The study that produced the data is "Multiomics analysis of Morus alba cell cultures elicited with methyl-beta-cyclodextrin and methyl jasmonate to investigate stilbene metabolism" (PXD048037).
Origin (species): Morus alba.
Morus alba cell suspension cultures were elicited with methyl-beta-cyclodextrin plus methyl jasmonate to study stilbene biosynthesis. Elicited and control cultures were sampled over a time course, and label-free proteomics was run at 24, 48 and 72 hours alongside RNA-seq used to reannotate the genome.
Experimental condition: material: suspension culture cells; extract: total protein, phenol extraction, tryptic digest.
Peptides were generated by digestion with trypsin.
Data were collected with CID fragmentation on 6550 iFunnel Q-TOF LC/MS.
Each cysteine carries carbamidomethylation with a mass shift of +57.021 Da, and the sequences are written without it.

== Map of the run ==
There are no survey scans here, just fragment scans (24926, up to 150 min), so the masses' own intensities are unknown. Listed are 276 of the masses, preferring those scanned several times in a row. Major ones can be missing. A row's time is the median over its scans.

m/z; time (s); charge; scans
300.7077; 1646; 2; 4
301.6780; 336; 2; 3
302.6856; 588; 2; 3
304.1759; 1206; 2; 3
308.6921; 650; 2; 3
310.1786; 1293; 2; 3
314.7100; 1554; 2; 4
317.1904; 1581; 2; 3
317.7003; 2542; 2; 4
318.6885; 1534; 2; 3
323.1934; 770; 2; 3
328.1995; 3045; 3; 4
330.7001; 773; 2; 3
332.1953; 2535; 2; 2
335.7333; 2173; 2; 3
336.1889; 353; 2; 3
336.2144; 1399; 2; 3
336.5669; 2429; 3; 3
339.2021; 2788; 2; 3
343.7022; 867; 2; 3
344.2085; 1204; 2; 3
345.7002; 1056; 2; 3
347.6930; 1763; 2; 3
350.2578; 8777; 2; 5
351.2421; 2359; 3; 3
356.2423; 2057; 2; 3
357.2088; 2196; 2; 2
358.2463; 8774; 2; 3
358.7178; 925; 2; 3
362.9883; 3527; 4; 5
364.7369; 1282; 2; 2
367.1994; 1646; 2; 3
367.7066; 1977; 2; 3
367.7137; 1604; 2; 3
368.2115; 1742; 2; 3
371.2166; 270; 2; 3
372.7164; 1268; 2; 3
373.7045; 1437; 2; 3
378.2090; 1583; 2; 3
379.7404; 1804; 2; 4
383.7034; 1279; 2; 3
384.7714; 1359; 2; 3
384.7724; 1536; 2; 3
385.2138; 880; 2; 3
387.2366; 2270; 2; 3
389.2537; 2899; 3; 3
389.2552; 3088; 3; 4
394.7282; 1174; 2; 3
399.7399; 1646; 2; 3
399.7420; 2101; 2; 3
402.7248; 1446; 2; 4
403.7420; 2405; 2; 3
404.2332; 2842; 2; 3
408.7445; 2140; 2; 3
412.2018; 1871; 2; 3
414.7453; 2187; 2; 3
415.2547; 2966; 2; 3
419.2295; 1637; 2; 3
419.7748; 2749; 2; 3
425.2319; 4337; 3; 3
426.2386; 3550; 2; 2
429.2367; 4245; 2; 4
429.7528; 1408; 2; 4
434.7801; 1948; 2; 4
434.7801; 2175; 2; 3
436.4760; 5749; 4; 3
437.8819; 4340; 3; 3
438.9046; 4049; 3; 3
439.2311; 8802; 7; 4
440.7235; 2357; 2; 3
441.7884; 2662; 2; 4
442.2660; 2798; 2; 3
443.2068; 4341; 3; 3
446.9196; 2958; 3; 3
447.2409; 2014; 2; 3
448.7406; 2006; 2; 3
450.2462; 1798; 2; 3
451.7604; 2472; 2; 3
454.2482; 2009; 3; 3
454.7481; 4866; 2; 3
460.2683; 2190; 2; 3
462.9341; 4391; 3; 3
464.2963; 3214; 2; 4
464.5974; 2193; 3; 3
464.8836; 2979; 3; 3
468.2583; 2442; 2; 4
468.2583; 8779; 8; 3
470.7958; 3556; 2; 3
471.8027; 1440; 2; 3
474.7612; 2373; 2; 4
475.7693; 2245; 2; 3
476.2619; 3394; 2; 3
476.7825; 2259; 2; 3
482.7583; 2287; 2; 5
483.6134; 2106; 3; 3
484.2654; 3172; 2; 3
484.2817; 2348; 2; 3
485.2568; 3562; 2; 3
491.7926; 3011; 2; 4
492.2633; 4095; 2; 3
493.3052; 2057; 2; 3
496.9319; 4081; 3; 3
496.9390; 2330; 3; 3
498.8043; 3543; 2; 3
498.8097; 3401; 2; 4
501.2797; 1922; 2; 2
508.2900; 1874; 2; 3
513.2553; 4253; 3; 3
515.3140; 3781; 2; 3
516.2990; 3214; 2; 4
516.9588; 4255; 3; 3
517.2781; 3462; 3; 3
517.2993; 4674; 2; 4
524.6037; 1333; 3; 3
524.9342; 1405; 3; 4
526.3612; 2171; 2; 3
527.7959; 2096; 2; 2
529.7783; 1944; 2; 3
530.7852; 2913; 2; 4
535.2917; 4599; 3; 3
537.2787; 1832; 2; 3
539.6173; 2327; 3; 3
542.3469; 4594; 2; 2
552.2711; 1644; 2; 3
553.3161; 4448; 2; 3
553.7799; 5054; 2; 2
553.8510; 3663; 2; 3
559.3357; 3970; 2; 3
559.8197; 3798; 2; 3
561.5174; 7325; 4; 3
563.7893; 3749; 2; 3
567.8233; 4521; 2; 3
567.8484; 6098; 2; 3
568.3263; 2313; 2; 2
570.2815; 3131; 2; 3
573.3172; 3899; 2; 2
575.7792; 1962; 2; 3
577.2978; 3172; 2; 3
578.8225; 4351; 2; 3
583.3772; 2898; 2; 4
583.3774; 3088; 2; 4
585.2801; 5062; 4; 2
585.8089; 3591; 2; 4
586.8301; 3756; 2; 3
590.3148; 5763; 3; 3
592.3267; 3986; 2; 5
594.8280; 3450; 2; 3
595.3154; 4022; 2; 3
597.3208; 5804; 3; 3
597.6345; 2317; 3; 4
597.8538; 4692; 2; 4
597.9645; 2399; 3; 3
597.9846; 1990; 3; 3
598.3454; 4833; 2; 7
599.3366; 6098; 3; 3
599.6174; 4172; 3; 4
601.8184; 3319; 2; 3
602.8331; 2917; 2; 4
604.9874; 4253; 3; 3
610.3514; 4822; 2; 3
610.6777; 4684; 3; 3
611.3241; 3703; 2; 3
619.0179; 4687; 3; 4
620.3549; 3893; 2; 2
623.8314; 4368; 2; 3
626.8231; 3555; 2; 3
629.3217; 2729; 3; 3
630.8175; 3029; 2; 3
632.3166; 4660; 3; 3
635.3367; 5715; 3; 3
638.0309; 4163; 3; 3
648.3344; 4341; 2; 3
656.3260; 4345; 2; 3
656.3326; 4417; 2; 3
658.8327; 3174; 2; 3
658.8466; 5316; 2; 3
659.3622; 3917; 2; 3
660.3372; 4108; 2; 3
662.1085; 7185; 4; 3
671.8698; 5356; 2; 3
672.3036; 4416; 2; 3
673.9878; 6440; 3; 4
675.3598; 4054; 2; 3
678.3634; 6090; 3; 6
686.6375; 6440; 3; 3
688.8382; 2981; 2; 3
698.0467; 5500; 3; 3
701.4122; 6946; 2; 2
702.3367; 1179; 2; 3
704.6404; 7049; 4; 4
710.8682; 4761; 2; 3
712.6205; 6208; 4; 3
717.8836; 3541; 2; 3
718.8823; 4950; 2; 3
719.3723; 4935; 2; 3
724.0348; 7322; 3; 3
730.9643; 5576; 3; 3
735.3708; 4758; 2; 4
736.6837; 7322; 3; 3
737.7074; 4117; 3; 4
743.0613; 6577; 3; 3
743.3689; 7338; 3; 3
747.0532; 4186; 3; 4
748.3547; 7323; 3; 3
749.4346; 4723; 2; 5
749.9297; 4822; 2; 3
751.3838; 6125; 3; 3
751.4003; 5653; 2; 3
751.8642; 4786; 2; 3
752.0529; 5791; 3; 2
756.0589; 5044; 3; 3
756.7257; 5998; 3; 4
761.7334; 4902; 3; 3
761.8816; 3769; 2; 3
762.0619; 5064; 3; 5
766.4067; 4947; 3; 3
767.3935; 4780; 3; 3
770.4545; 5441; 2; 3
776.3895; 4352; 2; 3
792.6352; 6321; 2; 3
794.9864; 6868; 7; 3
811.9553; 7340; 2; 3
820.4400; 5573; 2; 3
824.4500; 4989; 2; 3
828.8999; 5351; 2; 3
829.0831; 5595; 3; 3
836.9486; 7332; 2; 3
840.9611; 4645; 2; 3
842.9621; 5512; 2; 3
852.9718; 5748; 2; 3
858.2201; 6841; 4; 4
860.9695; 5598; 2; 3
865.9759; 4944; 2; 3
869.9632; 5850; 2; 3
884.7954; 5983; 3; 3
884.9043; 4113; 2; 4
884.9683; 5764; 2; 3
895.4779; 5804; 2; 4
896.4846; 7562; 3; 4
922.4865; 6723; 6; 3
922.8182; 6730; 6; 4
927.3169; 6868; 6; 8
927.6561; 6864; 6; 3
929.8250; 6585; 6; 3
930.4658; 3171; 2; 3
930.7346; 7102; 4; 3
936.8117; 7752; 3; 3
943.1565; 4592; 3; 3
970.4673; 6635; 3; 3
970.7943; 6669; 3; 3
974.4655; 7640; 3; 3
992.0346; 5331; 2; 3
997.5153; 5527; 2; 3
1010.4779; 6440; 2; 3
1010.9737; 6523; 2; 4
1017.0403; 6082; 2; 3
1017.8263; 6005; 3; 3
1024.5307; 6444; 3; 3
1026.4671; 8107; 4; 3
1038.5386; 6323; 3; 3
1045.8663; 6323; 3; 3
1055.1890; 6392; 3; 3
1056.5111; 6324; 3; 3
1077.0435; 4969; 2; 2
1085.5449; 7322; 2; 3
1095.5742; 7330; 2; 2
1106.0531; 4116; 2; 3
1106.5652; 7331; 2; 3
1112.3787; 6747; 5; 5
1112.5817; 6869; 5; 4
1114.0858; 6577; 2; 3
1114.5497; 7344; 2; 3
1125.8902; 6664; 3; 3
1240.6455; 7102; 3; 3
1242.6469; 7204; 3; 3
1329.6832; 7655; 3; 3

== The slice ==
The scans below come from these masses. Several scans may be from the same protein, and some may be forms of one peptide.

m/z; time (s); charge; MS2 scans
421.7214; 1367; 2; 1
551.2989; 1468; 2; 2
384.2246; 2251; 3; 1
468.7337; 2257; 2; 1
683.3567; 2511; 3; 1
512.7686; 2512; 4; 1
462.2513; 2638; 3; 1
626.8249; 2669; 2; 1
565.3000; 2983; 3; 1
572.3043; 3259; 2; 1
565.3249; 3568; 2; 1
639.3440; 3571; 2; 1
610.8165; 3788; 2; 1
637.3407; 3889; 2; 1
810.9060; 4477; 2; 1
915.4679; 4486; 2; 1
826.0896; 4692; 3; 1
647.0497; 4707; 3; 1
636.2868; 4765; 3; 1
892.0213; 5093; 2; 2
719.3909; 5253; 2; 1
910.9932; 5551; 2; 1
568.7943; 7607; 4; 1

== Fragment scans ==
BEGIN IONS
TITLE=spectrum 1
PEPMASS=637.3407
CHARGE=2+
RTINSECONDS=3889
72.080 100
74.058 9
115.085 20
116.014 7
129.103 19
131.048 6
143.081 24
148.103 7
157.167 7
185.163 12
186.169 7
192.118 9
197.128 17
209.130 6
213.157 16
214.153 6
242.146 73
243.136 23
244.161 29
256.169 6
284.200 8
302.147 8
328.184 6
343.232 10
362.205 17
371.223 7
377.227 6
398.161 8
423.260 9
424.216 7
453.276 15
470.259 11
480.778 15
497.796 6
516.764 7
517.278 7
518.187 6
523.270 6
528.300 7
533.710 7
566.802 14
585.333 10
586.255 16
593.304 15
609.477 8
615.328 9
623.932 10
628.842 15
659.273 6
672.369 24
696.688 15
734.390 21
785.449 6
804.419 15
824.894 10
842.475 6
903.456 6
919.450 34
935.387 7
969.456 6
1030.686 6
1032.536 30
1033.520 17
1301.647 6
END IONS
Best match: unknown

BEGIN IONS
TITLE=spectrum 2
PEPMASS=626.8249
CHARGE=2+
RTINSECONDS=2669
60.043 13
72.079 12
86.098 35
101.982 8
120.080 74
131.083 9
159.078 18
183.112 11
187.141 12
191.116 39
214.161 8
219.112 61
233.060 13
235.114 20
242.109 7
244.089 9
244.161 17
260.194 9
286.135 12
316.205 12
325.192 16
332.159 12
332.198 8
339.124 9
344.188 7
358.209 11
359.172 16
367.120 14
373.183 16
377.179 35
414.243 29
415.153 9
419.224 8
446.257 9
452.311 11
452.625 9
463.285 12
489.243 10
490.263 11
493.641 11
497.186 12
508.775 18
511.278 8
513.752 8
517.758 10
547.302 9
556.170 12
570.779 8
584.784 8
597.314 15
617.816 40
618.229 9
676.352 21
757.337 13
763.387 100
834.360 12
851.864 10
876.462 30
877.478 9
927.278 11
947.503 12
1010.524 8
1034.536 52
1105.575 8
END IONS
Best match: FASAISETGEIK
Confidence: near certain, 99%
Fragment ions: [(763.387, "y7"), (120.080, "immonium F"), (219.112, "b2"), (1034.536, "y10"), (617.816, "precursor-H2O²⁺"), (191.116, "a2"), (86.098, "immonium L/I"), (377.179, "b4"), (876.462, "y8"), (676.352, "y6"), (508.775, "y10-H2O²⁺"), (359.172, "b4-H2O"), (373.183, "y7-H2O²⁺"), (947.503, "y9"), (490.263, "b5"), (547.302, "y5"), (260.194, "y2"), (446.257, "y4"), (1105.575, "y11")]

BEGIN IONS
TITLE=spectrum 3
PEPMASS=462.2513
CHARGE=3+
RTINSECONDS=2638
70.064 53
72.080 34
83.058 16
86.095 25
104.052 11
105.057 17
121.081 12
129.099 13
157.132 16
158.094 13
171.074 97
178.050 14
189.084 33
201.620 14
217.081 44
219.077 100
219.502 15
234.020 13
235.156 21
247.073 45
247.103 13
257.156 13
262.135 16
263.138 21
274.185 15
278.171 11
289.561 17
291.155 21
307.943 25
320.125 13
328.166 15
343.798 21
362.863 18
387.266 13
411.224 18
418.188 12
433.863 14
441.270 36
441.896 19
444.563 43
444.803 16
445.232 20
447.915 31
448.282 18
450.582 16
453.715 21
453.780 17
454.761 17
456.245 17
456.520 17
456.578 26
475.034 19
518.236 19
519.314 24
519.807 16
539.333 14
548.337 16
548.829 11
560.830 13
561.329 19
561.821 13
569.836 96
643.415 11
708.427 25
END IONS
Best match: unidentified

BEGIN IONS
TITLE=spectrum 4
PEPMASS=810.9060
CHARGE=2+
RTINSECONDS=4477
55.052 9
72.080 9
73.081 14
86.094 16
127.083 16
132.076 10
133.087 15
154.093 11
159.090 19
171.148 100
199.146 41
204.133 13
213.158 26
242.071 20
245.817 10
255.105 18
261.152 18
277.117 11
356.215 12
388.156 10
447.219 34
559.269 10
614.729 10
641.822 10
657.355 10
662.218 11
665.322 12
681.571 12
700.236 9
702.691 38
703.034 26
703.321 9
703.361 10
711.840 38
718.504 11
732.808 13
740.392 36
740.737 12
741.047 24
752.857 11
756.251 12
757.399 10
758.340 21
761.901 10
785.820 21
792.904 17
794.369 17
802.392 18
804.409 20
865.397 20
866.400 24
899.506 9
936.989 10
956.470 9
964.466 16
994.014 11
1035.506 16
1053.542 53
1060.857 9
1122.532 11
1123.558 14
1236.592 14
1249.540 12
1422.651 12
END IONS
Best match: VVWNSAVAEAFGEGGK
Confidence: near certain, 99%
Fragment ions: [(171.148, "a2"), (199.146, "b2"), (711.840, "y14²⁺"), (447.219, "y5"), (865.397, "y9"), (159.090, "immonium W"), (261.152, "y3"), (802.392, "precursor-NH3²⁺"), (794.369, "y8"), (1035.506, "y11"), (964.466, "y10"), (1236.592, "y13"), (204.133, "y2"), (665.322, "y7"), (1422.651, "y14"), (1122.532, "y12"), (752.857, "y15-NH3²⁺"), (956.470, "b9"), (703.321, "y14-NH3²⁺"), (72.080, "immonium V")]

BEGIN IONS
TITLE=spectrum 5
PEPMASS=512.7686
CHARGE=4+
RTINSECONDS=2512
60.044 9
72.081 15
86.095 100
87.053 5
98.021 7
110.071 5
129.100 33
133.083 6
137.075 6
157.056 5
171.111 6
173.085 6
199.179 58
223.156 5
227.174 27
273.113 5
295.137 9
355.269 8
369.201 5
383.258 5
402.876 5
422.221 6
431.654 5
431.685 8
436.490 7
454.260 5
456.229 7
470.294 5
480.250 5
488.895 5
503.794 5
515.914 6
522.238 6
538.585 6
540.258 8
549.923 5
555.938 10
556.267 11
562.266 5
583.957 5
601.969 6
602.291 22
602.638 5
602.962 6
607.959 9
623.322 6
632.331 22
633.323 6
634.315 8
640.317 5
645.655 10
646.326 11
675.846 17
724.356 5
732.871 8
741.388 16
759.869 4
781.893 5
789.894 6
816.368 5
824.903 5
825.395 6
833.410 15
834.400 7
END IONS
Best match: IIGVSNNSGSQHLATLSGHR
Confidence: near certain, 99%
Fragment ions: [(86.095, "immonium L/I"), (199.179, "a2"), (227.174, "b2"), (632.331, "y12²⁺"), (675.846, "y13²⁺"), (741.388, "y7"), (72.081, "immonium V"), (833.410, "y16²⁺"), (645.655, "y19³⁺"), (555.938, "y16³⁺"), (60.044, "immonium S"), (607.959, "y18³⁺"), (732.871, "y14²⁺"), (355.269, "a4"), (456.229, "y4"), (171.111, "int(IG)"), (789.894, "y15²⁺"), (623.322, "y12-H2O²⁺"), (825.395, "b9-NH3"), (87.053, "immonium N"), (402.876, "y11³⁺"), (470.294, "b5"), (724.356, "y14-NH3²⁺"), (110.071, "immonium H"), (824.903, "y16-NH3²⁺"), (369.201, "y3"), (383.258, "b4")]

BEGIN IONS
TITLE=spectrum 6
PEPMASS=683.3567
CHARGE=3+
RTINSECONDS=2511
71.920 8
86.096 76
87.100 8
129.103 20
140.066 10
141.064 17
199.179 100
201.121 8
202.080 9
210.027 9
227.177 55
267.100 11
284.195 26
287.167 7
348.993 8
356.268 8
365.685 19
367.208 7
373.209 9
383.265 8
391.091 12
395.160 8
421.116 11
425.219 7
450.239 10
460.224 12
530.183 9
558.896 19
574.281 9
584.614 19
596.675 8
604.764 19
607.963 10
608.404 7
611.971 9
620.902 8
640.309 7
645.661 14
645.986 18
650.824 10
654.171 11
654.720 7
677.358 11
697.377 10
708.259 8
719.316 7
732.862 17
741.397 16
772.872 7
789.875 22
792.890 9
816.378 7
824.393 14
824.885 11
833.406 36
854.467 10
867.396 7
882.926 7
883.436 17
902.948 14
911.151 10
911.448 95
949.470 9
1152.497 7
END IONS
Same neutral mass as scan 5, at another charge and at about the same time. Recurring here: that scan's b2, b4, y7, y14²⁺, y16²⁺, y18³⁺ and y19³⁺.
Best match: IIGVSNNSGSQHLATLSGHR
Confidence: very likely, 90%
Fragment ions: [(199.179, "a2"), (911.448, "y18²⁺"), (86.096, "immonium L/I"), (227.177, "b2"), (833.406, "y16²⁺"), (284.195, "b3"), (789.875, "y15²⁺"), (732.862, "y14²⁺"), (741.397, "y7"), (645.661, "y19³⁺"), (824.393, "y16-H2O²⁺"), (902.948, "y18-NH3²⁺"), (824.885, "y16-NH3²⁺"), (677.358, "precursor-H2O³⁺"), (607.963, "y18³⁺"), (202.080, "int(SN)"), (373.209, "int(ATLS)"), (383.265, "b4"), (87.100, "immonium L/I iso1"), (201.121, "int(LS)"), (882.926, "y17²⁺")]

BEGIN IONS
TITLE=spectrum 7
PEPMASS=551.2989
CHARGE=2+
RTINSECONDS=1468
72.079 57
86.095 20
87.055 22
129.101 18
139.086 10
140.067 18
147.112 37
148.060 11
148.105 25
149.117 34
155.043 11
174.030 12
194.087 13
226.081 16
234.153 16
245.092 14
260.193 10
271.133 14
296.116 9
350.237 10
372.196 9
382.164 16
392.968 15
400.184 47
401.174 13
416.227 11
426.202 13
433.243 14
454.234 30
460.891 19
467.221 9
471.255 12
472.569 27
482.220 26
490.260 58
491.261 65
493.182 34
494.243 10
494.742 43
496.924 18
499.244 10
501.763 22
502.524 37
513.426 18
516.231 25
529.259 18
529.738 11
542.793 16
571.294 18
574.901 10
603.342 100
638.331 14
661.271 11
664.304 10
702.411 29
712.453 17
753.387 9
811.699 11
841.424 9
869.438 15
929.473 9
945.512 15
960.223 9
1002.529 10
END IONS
Best match: VGNEVLGQASK
Confidence: near certain, 99%
Fragment ions: [(603.342, "y6"), (490.260, "y5"), (72.079, "immonium V"), (400.184, "b4"), (147.112, "y1"), (702.411, "y7"), (482.220, "b5-NH3"), (87.055, "immonium N"), (501.763, "y10²⁺"), (86.095, "immonium L/I"), (129.101, "a2"), (542.793, "precursor-NH3²⁺"), (382.164, "b4-H2O"), (945.512, "y9"), (433.243, "y4"), (471.255, "a5"), (416.227, "y8²⁺"), (499.244, "b5"), (1002.529, "y10"), (139.086, "b2-H2O")]

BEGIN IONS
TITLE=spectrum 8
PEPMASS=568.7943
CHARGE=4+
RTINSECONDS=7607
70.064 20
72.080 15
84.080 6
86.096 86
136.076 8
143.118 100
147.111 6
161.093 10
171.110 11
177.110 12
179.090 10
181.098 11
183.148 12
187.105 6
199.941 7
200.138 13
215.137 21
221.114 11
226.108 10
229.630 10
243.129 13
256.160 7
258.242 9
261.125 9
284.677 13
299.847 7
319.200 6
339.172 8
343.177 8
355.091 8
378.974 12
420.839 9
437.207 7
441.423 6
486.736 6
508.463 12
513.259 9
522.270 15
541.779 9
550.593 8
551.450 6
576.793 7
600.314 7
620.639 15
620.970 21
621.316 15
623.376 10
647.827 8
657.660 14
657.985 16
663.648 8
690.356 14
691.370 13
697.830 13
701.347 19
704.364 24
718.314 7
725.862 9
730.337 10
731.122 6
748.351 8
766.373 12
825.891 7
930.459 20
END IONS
Best match: unidentified

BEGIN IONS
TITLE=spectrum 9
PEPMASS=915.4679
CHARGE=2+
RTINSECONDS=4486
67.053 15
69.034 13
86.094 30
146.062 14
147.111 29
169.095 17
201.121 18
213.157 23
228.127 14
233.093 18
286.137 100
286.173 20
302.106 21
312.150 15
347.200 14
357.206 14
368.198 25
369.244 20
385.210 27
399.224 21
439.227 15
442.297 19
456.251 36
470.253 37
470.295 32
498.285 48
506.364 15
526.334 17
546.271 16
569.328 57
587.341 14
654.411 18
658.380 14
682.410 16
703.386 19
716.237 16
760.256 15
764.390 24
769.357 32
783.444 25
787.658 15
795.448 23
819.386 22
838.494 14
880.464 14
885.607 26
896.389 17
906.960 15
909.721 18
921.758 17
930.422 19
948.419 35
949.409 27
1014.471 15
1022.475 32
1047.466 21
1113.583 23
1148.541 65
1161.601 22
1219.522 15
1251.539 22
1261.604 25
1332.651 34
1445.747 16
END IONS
Best match: none found

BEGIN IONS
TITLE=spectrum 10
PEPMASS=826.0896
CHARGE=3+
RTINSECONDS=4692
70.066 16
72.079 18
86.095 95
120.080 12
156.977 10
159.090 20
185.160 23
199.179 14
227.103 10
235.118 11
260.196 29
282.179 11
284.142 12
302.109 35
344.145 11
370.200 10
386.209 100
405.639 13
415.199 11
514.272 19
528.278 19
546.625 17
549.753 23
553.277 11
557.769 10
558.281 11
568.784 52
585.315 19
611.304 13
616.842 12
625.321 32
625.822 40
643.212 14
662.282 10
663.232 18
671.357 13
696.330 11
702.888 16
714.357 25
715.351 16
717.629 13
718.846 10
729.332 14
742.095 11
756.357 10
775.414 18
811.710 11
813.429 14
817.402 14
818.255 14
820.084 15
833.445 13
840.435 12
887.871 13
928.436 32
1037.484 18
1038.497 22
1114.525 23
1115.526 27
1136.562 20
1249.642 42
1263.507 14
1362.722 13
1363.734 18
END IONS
Best match: IVATHTDSPDVLIWDVEAQPNR
Confidence: very likely, 90%
Fragment ions: [(386.209, "y3"), (86.095, "immonium L/I"), (568.784, "b11²⁺"), (1249.642, "b12"), (625.822, "b12²⁺ iso1"), (625.321, "b12²⁺"), (928.436, "y8"), (1115.526, "y9 iso1"), (714.357, "y6"), (1114.525, "y9"), (1136.562, "b11"), (159.090, "immonium W"), (514.272, "y4"), (585.315, "y5"), (528.278, "int(LIWD)"), (72.079, "immonium V"), (1037.484, "b10"), (1363.734, "b13 iso1"), (70.066, "immonium P"), (820.084, "precursor-H2O³⁺"), (813.429, "y7"), (1362.722, "b13"), (696.330, "y6-H2O"), (415.199, "int(IWD)"), (344.145, "int(DVE)"), (557.769, "y9²⁺")]

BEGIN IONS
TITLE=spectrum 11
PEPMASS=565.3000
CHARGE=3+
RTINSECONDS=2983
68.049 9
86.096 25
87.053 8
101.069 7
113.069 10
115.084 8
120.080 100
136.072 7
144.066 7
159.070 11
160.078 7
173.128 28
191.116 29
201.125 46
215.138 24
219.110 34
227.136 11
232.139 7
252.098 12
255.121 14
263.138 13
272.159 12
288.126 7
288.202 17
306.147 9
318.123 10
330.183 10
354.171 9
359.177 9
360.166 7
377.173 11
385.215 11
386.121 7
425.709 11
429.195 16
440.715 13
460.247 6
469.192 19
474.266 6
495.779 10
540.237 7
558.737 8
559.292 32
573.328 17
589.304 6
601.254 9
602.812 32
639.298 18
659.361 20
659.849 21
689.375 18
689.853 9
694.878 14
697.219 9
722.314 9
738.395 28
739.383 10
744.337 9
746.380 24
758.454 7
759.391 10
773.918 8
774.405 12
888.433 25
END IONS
Best match: FASAISETGEIKVEGR
Confidence: near certain, 98%
Fragment ions: [(120.080, "immonium F"), (219.110, "b2"), (559.292, "y10²⁺"), (602.812, "y11²⁺"), (191.116, "a2"), (738.395, "y14²⁺"), (86.096, "immonium L/I"), (659.361, "y12²⁺"), (694.878, "y13²⁺"), (306.147, "b3"), (359.177, "b4-H2O"), (773.918, "y15²⁺"), (232.139, "y2"), (460.247, "y4")]

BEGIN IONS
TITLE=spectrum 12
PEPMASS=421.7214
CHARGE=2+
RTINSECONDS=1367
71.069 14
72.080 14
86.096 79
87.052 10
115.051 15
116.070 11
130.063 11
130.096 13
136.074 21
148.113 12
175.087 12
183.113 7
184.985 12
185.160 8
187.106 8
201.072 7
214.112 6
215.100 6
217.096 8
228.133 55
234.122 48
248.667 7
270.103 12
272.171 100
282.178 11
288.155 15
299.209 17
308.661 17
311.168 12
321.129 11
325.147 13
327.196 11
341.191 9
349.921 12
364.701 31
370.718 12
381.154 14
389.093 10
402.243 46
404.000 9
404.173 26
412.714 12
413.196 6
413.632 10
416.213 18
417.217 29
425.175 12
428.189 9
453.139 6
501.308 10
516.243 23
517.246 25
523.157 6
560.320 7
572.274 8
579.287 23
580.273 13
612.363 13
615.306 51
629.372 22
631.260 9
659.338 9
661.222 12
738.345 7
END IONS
Best match: GGLVEDPR
Confidence: very likely, 90%
Fragment ions: [(272.171, "y2"), (86.096, "immonium L/I"), (228.133, "b3"), (615.306, "y5"), (364.701, "y6²⁺"), (516.243, "y4"), (299.209, "a4"), (115.051, "b2"), (72.080, "immonium V"), (412.714, "precursor-H2O²⁺"), (327.196, "b4")]

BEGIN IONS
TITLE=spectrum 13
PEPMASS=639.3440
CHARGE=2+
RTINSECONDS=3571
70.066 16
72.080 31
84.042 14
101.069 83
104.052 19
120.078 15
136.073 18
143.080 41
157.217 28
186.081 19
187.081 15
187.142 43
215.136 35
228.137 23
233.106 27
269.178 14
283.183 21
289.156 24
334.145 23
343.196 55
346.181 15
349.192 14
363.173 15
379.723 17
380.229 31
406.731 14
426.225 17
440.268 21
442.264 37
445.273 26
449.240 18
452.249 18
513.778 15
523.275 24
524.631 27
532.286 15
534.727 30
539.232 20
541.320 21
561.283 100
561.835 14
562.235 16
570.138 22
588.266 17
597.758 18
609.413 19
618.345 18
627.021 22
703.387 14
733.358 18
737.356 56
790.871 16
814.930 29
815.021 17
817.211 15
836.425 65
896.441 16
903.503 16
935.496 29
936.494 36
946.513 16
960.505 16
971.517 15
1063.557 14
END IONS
Best match: TLQVVYDIGGGR
Confidence: near certain, 99%
Fragment ions: [(101.069, "immonium Q"), (836.425, "y8"), (737.356, "y7"), (343.196, "b3"), (187.142, "a2"), (442.264, "b4"), (215.136, "b2"), (72.080, "immonium V"), (935.496, "y9"), (523.275, "y10-H2O²⁺"), (289.156, "y3"), (346.181, "y4"), (971.517, "b9-H2O"), (532.286, "y10²⁺"), (1063.557, "y10")]

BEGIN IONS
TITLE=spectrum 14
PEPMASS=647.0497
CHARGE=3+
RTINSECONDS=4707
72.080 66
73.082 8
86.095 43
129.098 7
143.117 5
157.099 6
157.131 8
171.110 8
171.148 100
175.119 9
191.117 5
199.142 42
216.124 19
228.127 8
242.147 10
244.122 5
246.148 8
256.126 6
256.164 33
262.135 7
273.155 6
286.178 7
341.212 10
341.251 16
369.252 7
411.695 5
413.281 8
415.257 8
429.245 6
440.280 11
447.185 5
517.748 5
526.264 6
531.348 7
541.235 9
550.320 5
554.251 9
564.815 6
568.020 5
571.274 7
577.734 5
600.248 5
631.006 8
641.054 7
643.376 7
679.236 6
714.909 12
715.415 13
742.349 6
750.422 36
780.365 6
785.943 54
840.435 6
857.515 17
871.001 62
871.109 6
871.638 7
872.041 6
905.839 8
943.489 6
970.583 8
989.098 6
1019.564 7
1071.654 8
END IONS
Best match: VVGLAAGSNVTLLVDQVKR
Confidence: very likely, 90%
Fragment ions: [(171.148, "a2"), (72.080, "immonium V"), (871.001, "y17²⁺"), (785.943, "y15²⁺"), (86.095, "immonium L/I"), (199.142, "b2"), (750.422, "y14²⁺"), (256.164, "b3"), (857.515, "y7"), (341.251, "a4"), (715.415, "y13²⁺ iso1"), (714.909, "y13²⁺"), (440.280, "b5"), (242.147, "int(GLA)"), (175.119, "y1"), (1071.654, "y9"), (73.082, "immonium V iso1"), (970.583, "y8"), (641.054, "precursor-H2O³⁺"), (369.252, "b4")]

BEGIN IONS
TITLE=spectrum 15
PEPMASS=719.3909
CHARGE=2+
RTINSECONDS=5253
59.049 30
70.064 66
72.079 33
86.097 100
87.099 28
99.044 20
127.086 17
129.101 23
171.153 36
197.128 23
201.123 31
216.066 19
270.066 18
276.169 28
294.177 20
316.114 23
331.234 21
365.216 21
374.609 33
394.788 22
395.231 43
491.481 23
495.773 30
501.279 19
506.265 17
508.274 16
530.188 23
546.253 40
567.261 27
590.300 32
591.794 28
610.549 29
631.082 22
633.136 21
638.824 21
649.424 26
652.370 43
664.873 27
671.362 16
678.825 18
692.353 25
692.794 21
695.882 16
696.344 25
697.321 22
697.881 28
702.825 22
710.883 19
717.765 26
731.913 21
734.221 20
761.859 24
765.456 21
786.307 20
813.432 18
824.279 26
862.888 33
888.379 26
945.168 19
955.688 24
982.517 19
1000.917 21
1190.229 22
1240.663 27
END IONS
Best match: LDLCK[Carbamyl]LGSLTFK
Confidence: toss-up, 40%
Other contenders: something else - toss-up, 60%
Fragment ions: [(86.097, "immonium L/I"), (395.231, "y3"), (652.370, "y6"), (201.123, "a2"), (276.169, "y2-H2O"), (129.101, "y1-H2O"), (765.456, "y7"), (294.177, "y2"), (710.883, "precursor-NH3²⁺")]

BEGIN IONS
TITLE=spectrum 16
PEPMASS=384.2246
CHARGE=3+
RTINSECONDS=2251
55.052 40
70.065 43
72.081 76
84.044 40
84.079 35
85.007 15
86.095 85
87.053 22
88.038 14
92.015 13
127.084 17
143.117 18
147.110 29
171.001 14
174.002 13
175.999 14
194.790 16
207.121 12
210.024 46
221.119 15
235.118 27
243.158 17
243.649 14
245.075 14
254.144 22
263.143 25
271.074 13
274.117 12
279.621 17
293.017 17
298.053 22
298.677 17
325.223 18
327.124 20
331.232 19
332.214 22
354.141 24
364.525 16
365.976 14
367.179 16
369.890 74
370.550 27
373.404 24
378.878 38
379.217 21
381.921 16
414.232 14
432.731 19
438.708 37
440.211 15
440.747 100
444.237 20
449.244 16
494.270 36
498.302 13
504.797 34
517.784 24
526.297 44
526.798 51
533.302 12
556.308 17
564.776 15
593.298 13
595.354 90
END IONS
Best match: no reliable match

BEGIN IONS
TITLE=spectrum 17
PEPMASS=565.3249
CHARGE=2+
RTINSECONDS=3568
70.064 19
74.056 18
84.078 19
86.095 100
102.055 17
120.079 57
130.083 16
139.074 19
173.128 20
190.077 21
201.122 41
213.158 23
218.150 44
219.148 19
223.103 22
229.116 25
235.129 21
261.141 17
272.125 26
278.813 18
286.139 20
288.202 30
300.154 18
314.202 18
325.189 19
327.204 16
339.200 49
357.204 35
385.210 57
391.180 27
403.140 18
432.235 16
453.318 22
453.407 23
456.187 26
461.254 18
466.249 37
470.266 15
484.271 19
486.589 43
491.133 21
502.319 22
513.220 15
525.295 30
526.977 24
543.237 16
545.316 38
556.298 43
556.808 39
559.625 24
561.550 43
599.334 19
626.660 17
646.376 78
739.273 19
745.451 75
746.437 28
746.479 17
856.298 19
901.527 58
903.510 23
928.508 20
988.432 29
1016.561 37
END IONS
Best match: LDGVVTLVDAK
Confidence: near certain, 99%
Fragment ions: [(86.095, "immonium L/I"), (646.376, "y6"), (745.451, "y7"), (901.527, "y9"), (385.210, "b4"), (218.150, "y2"), (201.122, "a2"), (556.808, "precursor-NH3²⁺"), (1016.561, "y10"), (272.125, "int(DGV)"), (229.116, "b2"), (286.139, "b3"), (484.271, "b5")]

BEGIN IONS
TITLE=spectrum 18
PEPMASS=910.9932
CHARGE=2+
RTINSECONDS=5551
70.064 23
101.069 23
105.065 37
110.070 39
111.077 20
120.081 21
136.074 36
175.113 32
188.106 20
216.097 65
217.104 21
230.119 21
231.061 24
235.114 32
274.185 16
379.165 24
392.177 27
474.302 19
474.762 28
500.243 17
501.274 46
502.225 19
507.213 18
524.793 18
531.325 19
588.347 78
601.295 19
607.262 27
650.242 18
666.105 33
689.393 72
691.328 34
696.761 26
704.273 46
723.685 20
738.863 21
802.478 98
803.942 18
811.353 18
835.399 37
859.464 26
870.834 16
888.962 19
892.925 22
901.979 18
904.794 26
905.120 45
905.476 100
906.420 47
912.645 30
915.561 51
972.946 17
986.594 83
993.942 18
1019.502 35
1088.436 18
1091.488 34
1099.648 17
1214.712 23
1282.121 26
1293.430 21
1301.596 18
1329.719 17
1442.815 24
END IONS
Best match: SQYLDDIAILTGGTVVR
Confidence: near certain, 99%
Fragment ions: [(802.478, "y8"), (986.594, "y10"), (588.347, "y6"), (689.393, "y7"), (216.097, "b2"), (915.561, "y9"), (906.420, "b8"), (136.074, "immonium Y"), (1019.502, "b9"), (607.262, "b5"), (1442.815, "y14"), (379.165, "b3"), (231.061, "int(DD)"), (1214.712, "y12"), (188.106, "a2"), (531.325, "y5"), (474.302, "y4"), (901.979, "precursor-H2O²⁺"), (1329.719, "y13"), (274.185, "y2")]

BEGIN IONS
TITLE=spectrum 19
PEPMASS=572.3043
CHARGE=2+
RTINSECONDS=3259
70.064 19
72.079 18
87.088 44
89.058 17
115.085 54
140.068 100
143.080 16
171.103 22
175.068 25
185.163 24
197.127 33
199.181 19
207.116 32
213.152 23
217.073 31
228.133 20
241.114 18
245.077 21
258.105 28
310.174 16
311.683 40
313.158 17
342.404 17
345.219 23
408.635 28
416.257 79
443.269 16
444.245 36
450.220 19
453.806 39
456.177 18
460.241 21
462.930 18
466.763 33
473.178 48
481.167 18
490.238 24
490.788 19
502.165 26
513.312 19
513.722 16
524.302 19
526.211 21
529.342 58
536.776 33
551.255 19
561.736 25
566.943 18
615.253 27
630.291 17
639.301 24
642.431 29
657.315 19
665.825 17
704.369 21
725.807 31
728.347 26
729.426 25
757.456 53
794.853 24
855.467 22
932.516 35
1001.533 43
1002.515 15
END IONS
Best match: unidentified

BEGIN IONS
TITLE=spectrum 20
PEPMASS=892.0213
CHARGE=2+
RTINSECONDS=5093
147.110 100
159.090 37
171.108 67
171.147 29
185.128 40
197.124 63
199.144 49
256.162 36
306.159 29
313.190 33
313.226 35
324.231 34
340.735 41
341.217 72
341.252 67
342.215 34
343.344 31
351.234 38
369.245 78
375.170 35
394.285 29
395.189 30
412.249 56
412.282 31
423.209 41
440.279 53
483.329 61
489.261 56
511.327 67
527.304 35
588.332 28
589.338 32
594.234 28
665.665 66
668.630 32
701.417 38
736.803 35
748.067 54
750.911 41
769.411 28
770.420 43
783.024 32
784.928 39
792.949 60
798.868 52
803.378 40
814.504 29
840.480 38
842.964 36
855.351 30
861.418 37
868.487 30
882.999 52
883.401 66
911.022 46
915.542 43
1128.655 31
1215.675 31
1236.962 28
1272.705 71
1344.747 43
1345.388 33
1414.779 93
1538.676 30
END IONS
Against scan 14, this peptide measures about 156.10 Da lighter. Recurring here: that scan's b2, b3, b4 and b5. Moved by the same mass, divided by the ion's charge: that scan's y7 to 701.417 (y6 here), y9 to 915.542 (y8 here), y17²⁺ to 792.949 (y16²⁺ here).
Best match: VVGLAAGSNVTLLVDQVK
Confidence: near certain, 99%
Fragment ions: [(147.110, "y1"), (1414.779, "y14"), (369.245, "b4"), (341.217, "int(VGLA)"), (1272.705, "y12"), (511.327, "b6"), (341.252, "a4"), (792.949, "y16²⁺"), (489.261, "y4"), (440.279, "b5"), (882.999, "precursor-H2O²⁺"), (199.144, "b2"), (915.542, "y8"), (701.417, "y6"), (351.234, "b4-H2O"), (256.162, "b3"), (1128.655, "y10"), (1215.675, "y11"), (868.487, "b10"), (814.504, "y7"), (171.147, "a2"), (588.332, "y5"), (769.411, "b9")]

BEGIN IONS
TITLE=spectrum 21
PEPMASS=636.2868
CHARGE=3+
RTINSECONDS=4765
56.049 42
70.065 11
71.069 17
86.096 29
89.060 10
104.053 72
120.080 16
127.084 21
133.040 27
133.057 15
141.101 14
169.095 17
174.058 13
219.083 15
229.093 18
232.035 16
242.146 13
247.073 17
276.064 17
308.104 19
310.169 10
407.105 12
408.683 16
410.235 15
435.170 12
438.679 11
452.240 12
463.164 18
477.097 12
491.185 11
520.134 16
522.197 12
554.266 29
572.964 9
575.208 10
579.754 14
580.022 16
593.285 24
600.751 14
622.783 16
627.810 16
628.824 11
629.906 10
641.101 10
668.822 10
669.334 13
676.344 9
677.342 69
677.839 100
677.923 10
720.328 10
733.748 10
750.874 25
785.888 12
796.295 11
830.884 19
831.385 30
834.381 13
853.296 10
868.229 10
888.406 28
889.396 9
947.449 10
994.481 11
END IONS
Best match: unidentified

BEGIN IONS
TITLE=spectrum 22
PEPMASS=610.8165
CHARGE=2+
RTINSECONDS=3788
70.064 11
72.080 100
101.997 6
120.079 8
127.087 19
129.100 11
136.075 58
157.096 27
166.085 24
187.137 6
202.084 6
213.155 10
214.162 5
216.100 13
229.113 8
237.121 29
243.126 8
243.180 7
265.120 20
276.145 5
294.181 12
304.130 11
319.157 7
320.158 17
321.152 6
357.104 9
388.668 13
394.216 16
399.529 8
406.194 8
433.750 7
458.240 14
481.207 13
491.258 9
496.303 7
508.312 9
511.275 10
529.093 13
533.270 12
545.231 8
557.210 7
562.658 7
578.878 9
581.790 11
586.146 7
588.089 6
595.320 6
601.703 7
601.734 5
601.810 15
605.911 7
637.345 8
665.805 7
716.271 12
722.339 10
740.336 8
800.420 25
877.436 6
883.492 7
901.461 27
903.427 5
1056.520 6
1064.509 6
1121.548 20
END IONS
Best match: VGYTYELTFK
Confidence: near certain, 99%
Fragment ions: [(72.080, "immonium V"), (136.075, "immonium Y"), (901.461, "y7"), (157.096, "b2"), (800.420, "y6"), (1121.548, "y9"), (320.158, "b3"), (601.810, "precursor-H2O²⁺"), (294.181, "y2"), (129.100, "a2"), (508.312, "y4"), (637.345, "y5"), (120.079, "immonium F"), (406.194, "int(YEL)"), (1056.520, "b9-H2O"), (1064.509, "y8")]

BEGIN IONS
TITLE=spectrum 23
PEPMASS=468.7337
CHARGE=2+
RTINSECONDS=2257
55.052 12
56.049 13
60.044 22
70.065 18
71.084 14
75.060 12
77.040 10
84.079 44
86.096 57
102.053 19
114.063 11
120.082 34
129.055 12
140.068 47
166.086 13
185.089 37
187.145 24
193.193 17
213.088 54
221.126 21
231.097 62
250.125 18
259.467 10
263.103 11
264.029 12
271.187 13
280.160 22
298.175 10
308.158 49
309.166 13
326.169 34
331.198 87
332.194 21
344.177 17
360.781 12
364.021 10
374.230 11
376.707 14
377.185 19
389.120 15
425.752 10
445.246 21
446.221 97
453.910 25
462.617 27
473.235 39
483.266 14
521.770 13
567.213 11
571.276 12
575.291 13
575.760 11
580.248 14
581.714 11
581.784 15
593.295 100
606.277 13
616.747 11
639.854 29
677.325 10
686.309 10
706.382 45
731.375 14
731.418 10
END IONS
Best match: ETIFDPSK
Confidence: very likely, 85%
Other contenders: something else - long shot, 15%
Fragment ions: [(593.295, "y5"), (446.221, "y4"), (331.198, "y3"), (231.097, "b2"), (86.096, "immonium L/I"), (213.088, "b2-H2O"), (706.382, "y6"), (473.235, "b4-H2O"), (120.082, "immonium F"), (326.169, "b3-H2O"), (60.044, "immonium S"), (70.065, "immonium P"), (344.177, "b3"), (575.291, "y5-H2O"), (606.277, "b5"), (263.103, "int(FD)")]

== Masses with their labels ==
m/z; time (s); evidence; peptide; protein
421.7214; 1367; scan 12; GGLVEDPR; a variant or close relative of Phospholipase D (W9R3T9)
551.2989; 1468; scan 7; VGNEVLGQASK; RuBisCO large subunit-binding protein subunit beta (W9QWD3)
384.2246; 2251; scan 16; no label; -
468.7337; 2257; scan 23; ETIFDPSK; Aspartic proteinase nepenthesin-2 (W9S7C8)
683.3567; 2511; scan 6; IIGVSNNSGSQHLATLSGHR; Protein SEC13-like protein (W9RKQ3)
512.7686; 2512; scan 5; IIGVSNNSGSQHLATLSGHR; Protein SEC13-like protein (W9RKQ3)
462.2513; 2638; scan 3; no label; -
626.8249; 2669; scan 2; FASAISETGEIK; D-3-phosphoglycerate dehydrogenase (W9RY65)
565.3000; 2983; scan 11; FASAISETGEIKVEGR; D-3-phosphoglycerate dehydrogenase (W9RY65)
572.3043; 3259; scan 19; no label; -
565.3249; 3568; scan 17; LDGVVTLVDAK; CobW C-terminal domain-containing protein (W9R3X1)
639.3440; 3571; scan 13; TLQVVYDIGGGR; Aspartic proteinase nepenthesin-2 (W9S7C8)
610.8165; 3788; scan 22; VGYTYELTFK; Activator of Hsp90 ATPase AHSA1-like N-terminal domain-containing protein (W9QUG2)
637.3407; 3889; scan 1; no label; -
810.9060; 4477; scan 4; VVWNSAVAEAFGEGGK; Thioredoxin reductase 2 (W9RKP0)
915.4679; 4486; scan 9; no label; -
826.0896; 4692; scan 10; IVATHTDSPDVLIWDVEAQPNR; WD-40 repeat-containing protein MSI4 (W9QS57)
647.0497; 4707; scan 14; VVGLAAGSNVTLLVDQVKR; DXR
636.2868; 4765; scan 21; no label; -
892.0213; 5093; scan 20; VVGLAAGSNVTLLVDQVK; DXR
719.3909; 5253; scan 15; LDLCK[Carbamyl]LGSLTFK (only a guess); DXR, if the peptide is right
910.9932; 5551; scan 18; SQYLDDIAILTGGTVVR; RuBisCO large subunit-binding protein subunit beta (W9QWD3)
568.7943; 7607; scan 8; no label; -

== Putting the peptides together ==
- Scans 2 and 11: 2 peptides of D-3-phosphoglycerate dehydrogenase (L484_027470, W9RY65, Morus notabilis). These scans cover residues 309-324 of its 420 residues.
- Scans 7 and 18: 2 peptides of RuBisCO large subunit-binding protein subunit beta (L484_002945, W9QWD3, Morus notabilis). These scans cover residues 343-359 and 369-379 of its 769 residues.
- Scans 13 and 23: 2 peptides of Aspartic proteinase nepenthesin-2 (L484_007149, W9S7C8, Morus notabilis). These scans cover residues 185-192 and 471-482 of its 491 residues.
- Scans 14 and 20: 2 peptides of 1-deoxy-D-xylulose-5-phosphate reductoisomerase (DXR, A0A1D8KVV4, Morus alba). These scans cover residues 103-121 of its 471 residues. Scan 15 may belong here too.